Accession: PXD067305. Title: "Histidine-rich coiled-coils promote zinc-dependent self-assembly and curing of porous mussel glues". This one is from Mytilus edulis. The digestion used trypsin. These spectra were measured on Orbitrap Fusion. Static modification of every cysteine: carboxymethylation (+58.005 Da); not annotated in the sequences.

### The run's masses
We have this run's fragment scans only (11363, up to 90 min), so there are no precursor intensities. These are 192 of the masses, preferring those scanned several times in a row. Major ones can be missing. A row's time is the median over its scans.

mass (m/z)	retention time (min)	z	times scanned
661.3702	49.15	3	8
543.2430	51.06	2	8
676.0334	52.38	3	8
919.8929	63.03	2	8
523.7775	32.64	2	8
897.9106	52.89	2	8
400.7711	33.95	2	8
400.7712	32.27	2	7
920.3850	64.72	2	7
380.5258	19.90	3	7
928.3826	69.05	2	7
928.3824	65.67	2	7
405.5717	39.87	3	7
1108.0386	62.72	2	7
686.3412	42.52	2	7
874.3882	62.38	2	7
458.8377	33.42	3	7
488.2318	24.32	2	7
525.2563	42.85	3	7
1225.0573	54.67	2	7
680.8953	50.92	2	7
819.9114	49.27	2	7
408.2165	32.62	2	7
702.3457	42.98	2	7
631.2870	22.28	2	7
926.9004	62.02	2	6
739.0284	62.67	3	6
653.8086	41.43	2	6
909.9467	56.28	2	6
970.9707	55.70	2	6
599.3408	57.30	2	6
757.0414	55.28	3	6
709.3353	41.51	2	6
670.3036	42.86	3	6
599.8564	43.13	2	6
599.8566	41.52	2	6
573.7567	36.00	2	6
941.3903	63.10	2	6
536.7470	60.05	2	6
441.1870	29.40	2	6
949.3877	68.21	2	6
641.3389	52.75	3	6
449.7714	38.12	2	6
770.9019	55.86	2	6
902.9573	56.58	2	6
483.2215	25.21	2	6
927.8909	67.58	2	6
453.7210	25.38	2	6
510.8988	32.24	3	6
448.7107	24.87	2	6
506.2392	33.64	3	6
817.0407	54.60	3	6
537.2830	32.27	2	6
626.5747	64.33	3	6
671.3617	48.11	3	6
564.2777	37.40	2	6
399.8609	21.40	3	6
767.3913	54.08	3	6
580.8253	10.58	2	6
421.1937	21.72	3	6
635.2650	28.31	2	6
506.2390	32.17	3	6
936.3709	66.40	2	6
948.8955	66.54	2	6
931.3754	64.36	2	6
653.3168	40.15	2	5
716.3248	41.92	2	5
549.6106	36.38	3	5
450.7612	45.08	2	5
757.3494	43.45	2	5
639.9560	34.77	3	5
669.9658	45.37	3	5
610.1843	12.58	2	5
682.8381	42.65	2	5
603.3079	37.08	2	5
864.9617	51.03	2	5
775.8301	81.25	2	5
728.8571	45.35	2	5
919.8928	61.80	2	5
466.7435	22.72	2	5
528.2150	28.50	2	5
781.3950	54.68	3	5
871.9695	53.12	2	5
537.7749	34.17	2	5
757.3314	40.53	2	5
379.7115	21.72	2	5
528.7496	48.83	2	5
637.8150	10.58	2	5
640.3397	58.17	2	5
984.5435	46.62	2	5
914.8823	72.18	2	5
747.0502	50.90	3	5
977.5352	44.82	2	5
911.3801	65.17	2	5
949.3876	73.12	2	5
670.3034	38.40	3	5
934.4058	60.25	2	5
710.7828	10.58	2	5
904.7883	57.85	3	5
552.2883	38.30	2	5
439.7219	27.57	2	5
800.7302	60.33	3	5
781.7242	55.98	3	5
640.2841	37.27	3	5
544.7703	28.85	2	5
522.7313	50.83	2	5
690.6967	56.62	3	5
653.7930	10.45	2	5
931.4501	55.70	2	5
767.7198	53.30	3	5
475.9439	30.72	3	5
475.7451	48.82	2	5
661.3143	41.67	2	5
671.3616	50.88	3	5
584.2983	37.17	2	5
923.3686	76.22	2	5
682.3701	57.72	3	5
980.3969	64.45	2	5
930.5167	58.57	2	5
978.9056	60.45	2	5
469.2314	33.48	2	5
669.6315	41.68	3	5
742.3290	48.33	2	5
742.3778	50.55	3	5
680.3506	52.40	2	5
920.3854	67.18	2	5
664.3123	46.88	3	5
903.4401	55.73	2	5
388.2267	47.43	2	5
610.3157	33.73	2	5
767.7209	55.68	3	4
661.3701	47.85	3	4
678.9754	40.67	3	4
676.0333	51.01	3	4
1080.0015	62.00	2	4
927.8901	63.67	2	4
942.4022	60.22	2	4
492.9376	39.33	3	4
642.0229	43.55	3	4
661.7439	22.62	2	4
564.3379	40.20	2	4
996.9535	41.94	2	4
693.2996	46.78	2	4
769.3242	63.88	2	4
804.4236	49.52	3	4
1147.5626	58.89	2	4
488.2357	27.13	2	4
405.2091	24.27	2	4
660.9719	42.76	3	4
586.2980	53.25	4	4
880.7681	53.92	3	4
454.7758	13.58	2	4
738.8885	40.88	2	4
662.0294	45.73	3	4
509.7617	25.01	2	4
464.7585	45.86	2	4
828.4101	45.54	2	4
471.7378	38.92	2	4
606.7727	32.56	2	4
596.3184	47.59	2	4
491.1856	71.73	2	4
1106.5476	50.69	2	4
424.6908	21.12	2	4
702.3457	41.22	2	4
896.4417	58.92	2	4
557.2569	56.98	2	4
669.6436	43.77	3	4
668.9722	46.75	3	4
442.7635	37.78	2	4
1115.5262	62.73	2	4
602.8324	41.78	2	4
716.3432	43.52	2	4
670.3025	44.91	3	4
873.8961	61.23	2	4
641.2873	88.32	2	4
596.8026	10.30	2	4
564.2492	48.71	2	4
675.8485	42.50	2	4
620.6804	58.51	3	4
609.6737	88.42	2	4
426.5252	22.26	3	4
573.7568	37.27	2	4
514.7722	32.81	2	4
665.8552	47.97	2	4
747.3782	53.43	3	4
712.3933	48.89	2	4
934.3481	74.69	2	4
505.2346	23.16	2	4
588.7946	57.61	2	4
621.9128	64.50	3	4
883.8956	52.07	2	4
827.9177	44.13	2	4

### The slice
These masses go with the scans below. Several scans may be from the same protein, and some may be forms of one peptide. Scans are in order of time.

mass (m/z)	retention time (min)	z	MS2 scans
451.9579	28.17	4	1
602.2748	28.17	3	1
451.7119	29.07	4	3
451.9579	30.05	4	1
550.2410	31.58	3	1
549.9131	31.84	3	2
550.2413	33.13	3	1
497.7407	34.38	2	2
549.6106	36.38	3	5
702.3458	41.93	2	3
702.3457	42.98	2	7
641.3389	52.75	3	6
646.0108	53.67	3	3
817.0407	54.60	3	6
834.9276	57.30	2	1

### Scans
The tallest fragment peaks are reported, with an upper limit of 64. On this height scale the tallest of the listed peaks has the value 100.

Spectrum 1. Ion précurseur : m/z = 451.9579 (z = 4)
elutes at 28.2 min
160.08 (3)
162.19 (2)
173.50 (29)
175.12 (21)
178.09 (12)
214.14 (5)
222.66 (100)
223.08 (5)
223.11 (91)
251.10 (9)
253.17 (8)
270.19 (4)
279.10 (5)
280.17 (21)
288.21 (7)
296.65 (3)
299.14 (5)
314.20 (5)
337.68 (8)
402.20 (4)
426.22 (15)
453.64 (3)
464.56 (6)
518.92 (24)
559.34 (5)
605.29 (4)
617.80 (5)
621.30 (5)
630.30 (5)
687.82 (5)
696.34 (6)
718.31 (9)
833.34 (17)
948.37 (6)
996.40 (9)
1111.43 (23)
Peptide call: SYYDTSREEN(deam)DIRR
Assignment confidence: 99%
Peak labels: 222.66: y3 2+ | 223.11: a2 | 518.92: y12 3+ | 280.17: y4 2+ | 175.12: y1 | 426.22: y10 3+ | 251.10: b2 | 337.68: y5 2+ | 464.56: y11 3+ | 696.34: y11 2+ | 630.30: y10-NH3 2+ | 279.10: int. YD | 687.82: y11-NH3 2+ | 214.14: y3-NH3 2+ | 559.34: y4 | 314.20: y2-NH3 | 402.20: y6 2+ | 270.19: int. IR

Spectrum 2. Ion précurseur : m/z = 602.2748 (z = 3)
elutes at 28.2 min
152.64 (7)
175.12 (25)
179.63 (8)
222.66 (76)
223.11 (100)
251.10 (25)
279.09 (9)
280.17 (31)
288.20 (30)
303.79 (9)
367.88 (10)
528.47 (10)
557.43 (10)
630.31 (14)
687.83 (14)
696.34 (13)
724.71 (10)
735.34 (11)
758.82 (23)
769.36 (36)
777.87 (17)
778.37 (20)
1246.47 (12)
Same neutral mass as scan 1, at another charge and at about the same time. Recurring here: scan 1's b2, y1, y3 2+, y4 2+ and y11 2+.
Peptide call: SYYDTSREEN(deam)DIRR
Assignment confidence: 85%
Peak labels: 223.11: a2 | 222.66: y3 2+ | 769.36: y12-NH3 2+ | 280.17: y4 2+ | 175.12: y1 | 251.10: b2 | 778.37: y12 2+ M+1 | 777.87: y12 2+ | 687.83: y11-NH3 2+ | 630.31: y10-NH3 2+ | 696.34: y11 2+ | 1246.47: b10

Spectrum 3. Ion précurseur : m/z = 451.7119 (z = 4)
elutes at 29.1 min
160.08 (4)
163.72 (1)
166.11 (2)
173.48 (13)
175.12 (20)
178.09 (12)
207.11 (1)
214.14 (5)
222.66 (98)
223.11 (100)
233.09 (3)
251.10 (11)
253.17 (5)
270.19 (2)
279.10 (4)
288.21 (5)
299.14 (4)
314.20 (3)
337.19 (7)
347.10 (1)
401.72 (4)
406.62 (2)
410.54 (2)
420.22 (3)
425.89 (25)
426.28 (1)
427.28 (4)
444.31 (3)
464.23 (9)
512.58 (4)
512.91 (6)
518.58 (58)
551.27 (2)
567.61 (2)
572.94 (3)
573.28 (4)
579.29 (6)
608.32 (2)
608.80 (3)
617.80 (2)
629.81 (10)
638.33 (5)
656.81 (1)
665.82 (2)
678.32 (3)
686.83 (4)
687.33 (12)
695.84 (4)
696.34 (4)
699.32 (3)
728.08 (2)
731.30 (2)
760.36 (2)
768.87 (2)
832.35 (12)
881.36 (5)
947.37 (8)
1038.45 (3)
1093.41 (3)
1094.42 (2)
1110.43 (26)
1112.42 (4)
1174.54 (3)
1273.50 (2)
Compared with scan 1, this peptide measures about 0.98 Da lighter. Recurring here: scan 1's b2, y1 and y3 2+. Shifted by that mass, divided by the ion's charge: scan 1's y5 2+ to 337.19, y6 2+ to 401.72, y10 3+ to 425.89, y11 2+ to 695.84, y11 3+ to 464.23.
Peptide call: SYYDTSREENDIRR
Assignment confidence: 98%
Peak labels: 223.11: a2 | 222.66: y3 2+ | 518.58: y12 3+ | 425.89: y10 3+ | 175.12: y1 | 687.33: y11-NH3 2+ | 251.10: b2 | 629.81: y10-NH3 2+ | 464.23: y11 3+ | 337.19: y5 2+ | 579.29: y9-NH3 2+ | 214.14: y3-NH3 2+ | 638.33: y10 2+ | 427.28: y3-NH3 | 401.72: y6 2+ | 279.10: int. YD | 696.34: y11 2+ M+1 | 695.84: y11 2+ | 573.28: y13 3+ M+1 | 686.83: y11-H2O 2+ | 233.09: b2-H2O | 314.20: y2-NH3 | 572.94: y13 3+ | 444.31: y3 | 270.19: int. IR | 768.87: y12-NH3 2+ | 166.11: y2 2+

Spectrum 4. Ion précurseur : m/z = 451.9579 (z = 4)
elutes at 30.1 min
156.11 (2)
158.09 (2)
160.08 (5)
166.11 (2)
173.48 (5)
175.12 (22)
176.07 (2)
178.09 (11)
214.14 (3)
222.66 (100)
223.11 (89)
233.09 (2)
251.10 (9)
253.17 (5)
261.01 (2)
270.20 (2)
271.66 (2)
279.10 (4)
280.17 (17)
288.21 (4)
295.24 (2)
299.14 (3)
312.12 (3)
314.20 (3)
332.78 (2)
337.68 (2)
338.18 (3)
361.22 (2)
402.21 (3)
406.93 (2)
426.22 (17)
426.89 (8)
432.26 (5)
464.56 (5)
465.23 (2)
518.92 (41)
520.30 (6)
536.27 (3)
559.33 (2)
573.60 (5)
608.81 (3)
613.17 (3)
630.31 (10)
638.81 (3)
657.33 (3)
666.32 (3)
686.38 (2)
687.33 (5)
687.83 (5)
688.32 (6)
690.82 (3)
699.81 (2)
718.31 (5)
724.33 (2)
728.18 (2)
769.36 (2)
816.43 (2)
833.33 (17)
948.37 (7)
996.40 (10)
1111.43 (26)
The same precursor as scan 1, but 2 min later. Recurring here: that scan's y3 2+, y4, y4 2+, y5 2+, y6 2+, y10 3+, y11 3+ and y12 3+.
Peptide call: SYYDTSREEN(deam)DIRR
Assignment confidence: 99%
Peak labels: 222.66: y3 2+ | 223.11: a2 | 518.92: y12 3+ | 175.12: y1 | 426.22: y10 3+ | 280.17: y4 2+ | 630.31: y10-NH3 2+ | 251.10: b2 | 688.32: y11-NH3 2+ M+1 | 464.56: y11 3+ | 687.83: y11-NH3 2+ | 687.33: y11-H2O 2+ | 279.10: int. YD | 638.81: y10 2+ | 402.21: y6 2+ | 314.20: y2-NH3 | 214.14: y3-NH3 2+ | 536.27: y8-NH3 2+ | 657.33: y5-NH3 | 559.33: y4 | 769.36: y12-NH3 2+ | 233.09: b2-H2O | 158.09: y1-NH3 | 270.20: int. IR | 337.68: y5 2+ | 271.66: y4-NH3 2+ | 166.11: y2 2+

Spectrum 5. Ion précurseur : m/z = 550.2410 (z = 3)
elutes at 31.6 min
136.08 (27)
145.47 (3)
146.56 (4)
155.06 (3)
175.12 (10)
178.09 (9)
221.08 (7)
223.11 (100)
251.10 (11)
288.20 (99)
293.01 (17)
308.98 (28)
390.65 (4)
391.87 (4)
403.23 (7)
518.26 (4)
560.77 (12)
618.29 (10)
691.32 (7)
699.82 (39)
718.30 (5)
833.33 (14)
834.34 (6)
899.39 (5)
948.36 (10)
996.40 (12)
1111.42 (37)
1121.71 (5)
Against scan 1, the neutral mass is about 156.10 Da lighter. Recurring here: that scan's b2 and y1. Moved by the same mass, divided by the ion's charge: that scan's y4 to 403.23 (y3 here), y11 2+ to 618.29 (y10 2+ here).
Peptide call: SYYDTSREEN(deam)DIR
Assignment confidence: 98%
Peak labels: 223.11: a2 | 288.20: y2 | 699.82: y11 2+ | 136.08: immonium Y | 560.77: y9 2+ | 251.10: b2 | 175.12: y1 | 618.29: y10 2+ | 403.23: y3 | 518.26: y4

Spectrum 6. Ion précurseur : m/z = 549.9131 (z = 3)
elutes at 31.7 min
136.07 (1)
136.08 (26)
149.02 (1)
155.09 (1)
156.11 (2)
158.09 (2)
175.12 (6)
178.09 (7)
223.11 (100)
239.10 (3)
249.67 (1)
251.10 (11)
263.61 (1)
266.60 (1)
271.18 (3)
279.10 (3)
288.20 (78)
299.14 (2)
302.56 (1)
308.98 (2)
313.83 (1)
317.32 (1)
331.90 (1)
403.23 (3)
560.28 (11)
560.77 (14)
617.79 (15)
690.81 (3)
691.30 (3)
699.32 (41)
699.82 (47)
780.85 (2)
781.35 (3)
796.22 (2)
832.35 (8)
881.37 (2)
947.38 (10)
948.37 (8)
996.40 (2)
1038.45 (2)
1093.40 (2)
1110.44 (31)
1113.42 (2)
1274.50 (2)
Compared with scan 5, the neutral mass is about 0.98 Da lighter. Recurring here: that scan's b2, y1, y2 and y3. Shifted by that mass, divided by the ion's charge: scan 5's y9 2+ to 560.28, y10 2+ to 617.79, y11 2+ to 699.32.
Peptide call: SYYDTSREENDIR
Assignment confidence: 99%
Peak labels: 223.11: a2 | 288.20: y2 | 699.82: y11 2+ M+1 | 699.32: y11 2+ | 136.08: immonium Y | 617.79: y10 2+ | 560.77: y9 2+ M+1 | 560.28: y9 2+ | 251.10: b2 | 175.12: y1 | 690.81: y11-NH3 2+ | 271.18: y2-NH3 | 279.10: int. YD | 403.23: y3 | 780.85: y12 2+ | 158.09: y1-NH3

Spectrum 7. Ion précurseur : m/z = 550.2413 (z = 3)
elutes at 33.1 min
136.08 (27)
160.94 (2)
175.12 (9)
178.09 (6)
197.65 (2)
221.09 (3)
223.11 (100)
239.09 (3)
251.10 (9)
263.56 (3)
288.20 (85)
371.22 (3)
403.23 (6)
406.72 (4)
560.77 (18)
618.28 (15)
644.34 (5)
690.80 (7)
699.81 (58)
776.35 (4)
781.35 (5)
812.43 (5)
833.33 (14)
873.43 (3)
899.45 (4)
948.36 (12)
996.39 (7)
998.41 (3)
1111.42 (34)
The same precursor as scan 5, but 2 min later. Shared peaks include that scan's b2, y1, y2, y3, y9 2+, y10 2+ and y11 2+.
Peptide call: SYYDTSREEN(deam)DIR
Assignment confidence: 95%
Peak labels: 223.11: a2 | 288.20: y2 | 699.81: y11 2+ | 136.08: immonium Y | 560.77: y9 2+ | 618.28: y10 2+ | 251.10: b2 | 175.12: y1 | 690.80: y11-H2O 2+ | 403.23: y3 | 781.35: y12 2+ | 776.35: y6

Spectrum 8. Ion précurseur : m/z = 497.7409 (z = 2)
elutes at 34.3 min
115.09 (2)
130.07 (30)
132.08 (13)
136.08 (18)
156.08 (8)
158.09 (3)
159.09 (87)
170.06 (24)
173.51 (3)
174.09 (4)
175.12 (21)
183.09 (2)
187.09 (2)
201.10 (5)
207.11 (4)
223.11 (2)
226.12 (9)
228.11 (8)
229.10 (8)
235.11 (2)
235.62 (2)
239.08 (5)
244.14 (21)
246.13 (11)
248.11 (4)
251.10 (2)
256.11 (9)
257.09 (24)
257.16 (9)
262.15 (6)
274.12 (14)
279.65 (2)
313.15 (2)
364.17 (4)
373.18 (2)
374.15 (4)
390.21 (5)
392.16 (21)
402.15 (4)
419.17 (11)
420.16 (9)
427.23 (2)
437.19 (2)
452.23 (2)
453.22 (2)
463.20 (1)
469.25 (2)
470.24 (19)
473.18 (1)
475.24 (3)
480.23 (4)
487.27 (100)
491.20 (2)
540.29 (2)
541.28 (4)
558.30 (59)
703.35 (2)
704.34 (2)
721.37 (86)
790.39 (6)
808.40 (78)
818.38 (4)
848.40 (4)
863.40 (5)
Peptide call: WSYAPQSR
Assignment confidence: 99%
Peak labels: 487.27: y4 | 159.09: immonium W | 721.37: y6 | 808.40: y7 | 558.30: y5 | 175.12: y1 | 244.14: y4 2+ | 470.24: y4-NH3 | 136.08: immonium Y | 274.12: b2 | 419.17: b3-H2O | 246.13: a2 | 256.11: b2-H2O | 226.12: int. PQ | 262.15: y2 | 790.39: y7-H2O | 390.21: y3 | 541.28: y5-NH3 | 207.11: int. YA-CO | 158.09: y1-NH3 | 313.15: int. PQS | 235.62: y4-NH3 2+ | 279.65: y5 2+ | 437.19: b3 | 235.11: int. YA | 469.25: y4-H2O | 251.10: int. SY | 373.18: y3-NH3 | 704.34: y6-NH3 | 540.29: y5-H2O | 223.11: int. SY-CO | 703.35: y6-H2O

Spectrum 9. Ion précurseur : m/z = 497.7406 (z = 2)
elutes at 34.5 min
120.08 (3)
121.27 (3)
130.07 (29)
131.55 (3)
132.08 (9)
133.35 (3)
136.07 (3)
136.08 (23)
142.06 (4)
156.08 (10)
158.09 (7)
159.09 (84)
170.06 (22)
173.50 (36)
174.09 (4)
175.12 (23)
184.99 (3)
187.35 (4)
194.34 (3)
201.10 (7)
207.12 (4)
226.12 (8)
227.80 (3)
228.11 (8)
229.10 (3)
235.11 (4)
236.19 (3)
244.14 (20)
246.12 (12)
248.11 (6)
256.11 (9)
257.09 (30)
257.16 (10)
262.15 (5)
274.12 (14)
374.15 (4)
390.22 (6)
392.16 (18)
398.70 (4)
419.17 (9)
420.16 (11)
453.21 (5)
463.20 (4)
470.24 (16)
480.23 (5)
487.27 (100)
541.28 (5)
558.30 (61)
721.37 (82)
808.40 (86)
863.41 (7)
Same precursor as scan 8 and at about the same time. Recurring here: scan 8's y1, y2, y3, y4, y4 2+, y5, y6 and y7.
Peptide call: WSYAPQSR
Assignment confidence: 99%
Peak labels: 487.27: y4 | 808.40: y7 | 159.09: immonium W | 721.37: y6 | 558.30: y5 | 175.12: y1 | 136.08: immonium Y | 244.14: y4 2+ | 470.24: y4-NH3 | 274.12: b2 | 246.12: a2 | 256.11: b2-H2O | 419.17: b3-H2O | 226.12: int. PQ | 158.09: y1-NH3 | 390.22: y3 | 262.15: y2 | 541.28: y5-NH3 | 207.12: int. YA-CO | 235.11: int. YA

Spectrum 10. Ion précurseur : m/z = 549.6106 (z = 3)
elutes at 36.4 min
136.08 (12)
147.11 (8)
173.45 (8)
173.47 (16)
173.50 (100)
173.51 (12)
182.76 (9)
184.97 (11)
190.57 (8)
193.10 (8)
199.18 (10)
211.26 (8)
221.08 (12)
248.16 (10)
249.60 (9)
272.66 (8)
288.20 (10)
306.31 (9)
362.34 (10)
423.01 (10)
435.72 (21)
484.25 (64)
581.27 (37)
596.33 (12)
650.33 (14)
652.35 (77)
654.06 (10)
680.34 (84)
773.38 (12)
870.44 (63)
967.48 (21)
Peptide call: SRYSSVPPGYFASTK
Assignment confidence: 90%
Peak labels: 680.34: b6 | 652.35: a6 | 484.25: y9 2+ | 870.44: y8 | 581.27: b5 | 967.48: y9 | 435.72: y8 2+ | 136.08: immonium Y | 773.38: y7 | 248.16: y2 | 147.11: y1

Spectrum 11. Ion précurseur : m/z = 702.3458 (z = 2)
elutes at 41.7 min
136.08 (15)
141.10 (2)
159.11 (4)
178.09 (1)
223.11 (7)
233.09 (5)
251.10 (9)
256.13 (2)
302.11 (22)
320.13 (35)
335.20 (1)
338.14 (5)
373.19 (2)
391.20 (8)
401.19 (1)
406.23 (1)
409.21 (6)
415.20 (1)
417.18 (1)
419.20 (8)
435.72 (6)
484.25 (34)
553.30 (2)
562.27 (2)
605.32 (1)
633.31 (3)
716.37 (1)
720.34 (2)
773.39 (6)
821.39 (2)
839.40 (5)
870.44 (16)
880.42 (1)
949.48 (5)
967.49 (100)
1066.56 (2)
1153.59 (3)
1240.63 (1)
Against scan 10, this peptide measures about 243.13 Da lighter. The peaks in common include that scan's y7, y8, y8 2+, y9 and y9 2+. Shifted by that mass: scan 10's b5 to 338.14 (b3 here).
Peptide call: YSSVPPGYFASTK
Assignment confidence: 99%
Peak labels: 967.49: y9 | 320.13: b3-H2O | 484.25: y9 2+ | 870.44: y8 | 136.08: immonium Y | 251.10: b2 | 419.20: b4-H2O | 223.11: a2 | 773.39: y7 | 435.72: y8 2+ | 949.48: y9-H2O | 338.14: b3 | 233.09: b2-H2O | 633.31: int. PPGYFA | 1153.59: y11 | 553.30: y5 | 562.27: int. PPGYF | 1066.56: y10 | 716.37: y6 | 415.20: int. PPGY | 335.20: y3 | 1240.63: y12 | 406.23: y4

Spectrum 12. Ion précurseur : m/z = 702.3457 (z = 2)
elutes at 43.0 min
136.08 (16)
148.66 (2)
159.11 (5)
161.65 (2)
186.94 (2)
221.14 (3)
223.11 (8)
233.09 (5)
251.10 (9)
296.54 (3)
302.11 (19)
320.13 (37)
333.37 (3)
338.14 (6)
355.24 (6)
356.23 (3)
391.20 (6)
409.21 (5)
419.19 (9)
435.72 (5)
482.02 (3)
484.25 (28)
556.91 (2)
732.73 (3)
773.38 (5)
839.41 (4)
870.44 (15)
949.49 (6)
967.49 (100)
Same precursor as scan 11. The peaks in common include that scan's b2, b3, y7, y8, y8 2+, y9 and y9 2+.
Peptide call: YSSVPPGYFASTK
Assignment confidence: 90%
Peak labels: 967.49: y9 | 320.13: b3-H2O | 484.25: y9 2+ | 136.08: immonium Y | 870.44: y8 | 419.19: b4-H2O | 251.10: b2 | 223.11: a2 | 949.49: y9-H2O | 338.14: b3 | 233.09: b2-H2O | 773.38: y7 | 435.72: y8 2+

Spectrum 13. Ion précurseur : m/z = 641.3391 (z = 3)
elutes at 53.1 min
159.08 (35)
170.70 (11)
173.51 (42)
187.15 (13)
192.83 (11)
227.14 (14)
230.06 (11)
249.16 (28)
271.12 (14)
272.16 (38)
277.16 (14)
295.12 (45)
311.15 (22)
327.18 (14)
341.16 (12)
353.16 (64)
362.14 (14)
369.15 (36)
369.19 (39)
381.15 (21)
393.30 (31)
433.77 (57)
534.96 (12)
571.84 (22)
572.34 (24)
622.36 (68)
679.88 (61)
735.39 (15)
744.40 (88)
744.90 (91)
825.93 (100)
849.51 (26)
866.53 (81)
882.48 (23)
Peptide call: SALYEDTYIPEVIRPR
Assignment confidence: 99%
Peak labels: 825.93: b14 2+ | 744.90: y12 2+ M+1 | 744.40: y12 2+ | 866.53: y7 | 622.36: y10 2+ | 679.88: y11 2+ | 433.77: y7 2+ | 272.16: b3 | 159.08: b2 | 249.16: int. LY-CO | 849.51: y7-NH3 | 572.34: y9 2+ M+1 | 882.48: y14 2+ | 571.84: y9 2+ | 735.39: y12-H2O 2+ | 277.16: int. LY

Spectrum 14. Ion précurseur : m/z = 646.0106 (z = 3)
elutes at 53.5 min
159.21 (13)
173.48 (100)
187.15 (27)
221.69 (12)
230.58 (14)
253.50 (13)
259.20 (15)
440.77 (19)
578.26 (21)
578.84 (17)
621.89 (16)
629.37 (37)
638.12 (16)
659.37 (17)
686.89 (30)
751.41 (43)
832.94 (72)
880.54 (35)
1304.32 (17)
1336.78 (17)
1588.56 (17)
Peptide call: SALYEDTYIPE(me)VIRPR
Assignment confidence: 30%
Peak labels: 832.94: b14 2+ | 751.41: y12 2+ | 629.37: y10 2+ | 880.54: y7 | 686.89: y11 2+ | 440.77: y7 2+ | 578.84: y9 2+

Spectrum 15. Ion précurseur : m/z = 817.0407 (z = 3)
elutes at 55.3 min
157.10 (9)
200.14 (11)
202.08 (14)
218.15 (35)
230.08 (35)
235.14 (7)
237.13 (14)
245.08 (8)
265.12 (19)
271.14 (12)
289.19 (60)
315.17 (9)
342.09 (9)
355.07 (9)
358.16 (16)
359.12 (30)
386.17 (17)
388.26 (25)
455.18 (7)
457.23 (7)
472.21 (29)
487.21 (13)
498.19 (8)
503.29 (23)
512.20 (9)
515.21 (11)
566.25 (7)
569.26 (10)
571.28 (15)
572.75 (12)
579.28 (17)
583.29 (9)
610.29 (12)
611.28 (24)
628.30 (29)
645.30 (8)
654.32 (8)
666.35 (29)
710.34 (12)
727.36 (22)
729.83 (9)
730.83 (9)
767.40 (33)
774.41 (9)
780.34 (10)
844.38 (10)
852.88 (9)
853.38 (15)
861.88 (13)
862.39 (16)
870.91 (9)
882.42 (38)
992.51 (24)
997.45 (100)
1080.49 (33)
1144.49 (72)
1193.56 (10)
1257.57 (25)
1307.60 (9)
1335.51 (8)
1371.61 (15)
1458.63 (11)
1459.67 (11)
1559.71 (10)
Peptide call: GVNDELVYTSNLM(ox)DDTYDVAAK
Assignment confidence: 99%
Peak labels: 997.45: y9 | 1144.49: y10 | 289.19: y3 | 882.42: y8 | 218.15: y2 | 230.08: int. ND | 767.40: y7 | 1080.49: y10-CH4SO | 359.12: int. NDE | 666.35: y6 | 472.21: int. NDEL | 628.30: b6 | 1257.57: y11 | 388.26: y4 | 611.28: b6-NH3 | 503.29: y5 | 727.36: b7 | 265.12: int. YT | 386.17: b4 | 358.16: int. DEL | 853.38: y15-NH3 2+ | 1371.61: y12 | 237.13: int. YT-CO | 202.08: int. SN | 861.88: y15 2+ | 271.14: b3 | 710.34: b7-NH3 | 572.75: y10 2+ | 610.29: b6-H2O | 200.14: y2-H2O | 1458.63: y13 | 515.21: b5 | 1559.71: y14 | 852.88: y15-H2O 2+ | 315.17: int. SNL | 157.10: b2 | 729.83: y13 2+ | 245.08: int. DE | 498.19: b5-NH3 | 457.23: int. DELV

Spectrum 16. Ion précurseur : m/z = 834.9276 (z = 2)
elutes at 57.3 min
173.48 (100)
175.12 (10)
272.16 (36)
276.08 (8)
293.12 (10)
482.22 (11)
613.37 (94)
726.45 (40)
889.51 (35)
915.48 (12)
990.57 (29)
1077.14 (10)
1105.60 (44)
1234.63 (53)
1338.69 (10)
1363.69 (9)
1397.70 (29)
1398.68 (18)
Peptide call: SALYEDTYIPEVIR
Assignment confidence: 99%
Peak labels: 613.37: y5 | 1234.63: y10 | 1105.60: y9 | 726.45: y6 | 272.16: b3 | 889.51: y7 | 1397.70: y11 | 990.57: y8 | 293.12: int. YE | 175.12: y1

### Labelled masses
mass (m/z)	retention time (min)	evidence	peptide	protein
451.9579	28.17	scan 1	SYYDTSREEN(deam)DIRR	Uncharacterized protein (A0A8S3QCA1)
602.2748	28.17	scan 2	SYYDTSREEN(deam)DIRR	Uncharacterized protein (A0A8S3QCA1)
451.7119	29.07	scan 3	SYYDTSREENDIRR	Uncharacterized protein (A0A8S3QCA1)
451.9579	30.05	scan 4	SYYDTSREEN(deam)DIRR	Uncharacterized protein (A0A8S3QCA1)
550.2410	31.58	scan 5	SYYDTSREEN(deam)DIR	Uncharacterized protein (A0A8S3QCA1)
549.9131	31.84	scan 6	SYYDTSREENDIR	Uncharacterized protein (A0A8S3QCA1)
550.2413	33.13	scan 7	SYYDTSREEN(deam)DIR	Uncharacterized protein (A0A8S3QCA1)
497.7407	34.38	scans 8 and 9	WSYAPQSR	Uncharacterized protein (A0A8S3QCA1)
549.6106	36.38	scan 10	SRYSSVPPGYFASTK	Uncharacterized protein (A0A8S3QCA1)
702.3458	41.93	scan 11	YSSVPPGYFASTK	Uncharacterized protein (A0A8S3QCA1)
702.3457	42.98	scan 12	YSSVPPGYFASTK	Uncharacterized protein (A0A8S3QCA1)
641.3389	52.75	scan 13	SALYEDTYIPEVIRPR	Uncharacterized protein (A0A8S3QCA1)
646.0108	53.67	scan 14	SALYEDTYIPE(me)VIRPR (only a guess)	Uncharacterized protein (A0A8S3QCA1), if the peptide is right
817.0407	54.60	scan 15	GVNDELVYTSNLM(ox)DDTYDVAAK	Uncharacterized protein (A0A8S3QCA1)
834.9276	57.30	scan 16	SALYEDTYIPEVIR	Uncharacterized protein (A0A8S3QCA1)

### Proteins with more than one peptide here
- Scans 1, 2, 3, 4, 5, 6, 7, 8, 9, 10, 11, 12, 13, 15 and 16: 8 peptides of Uncharacterized protein (MEDL_7520, A0A8S3QCA1). These scans cover residues 32-46 and 54-113 of its 1031 residues. Scan 14 may belong here too.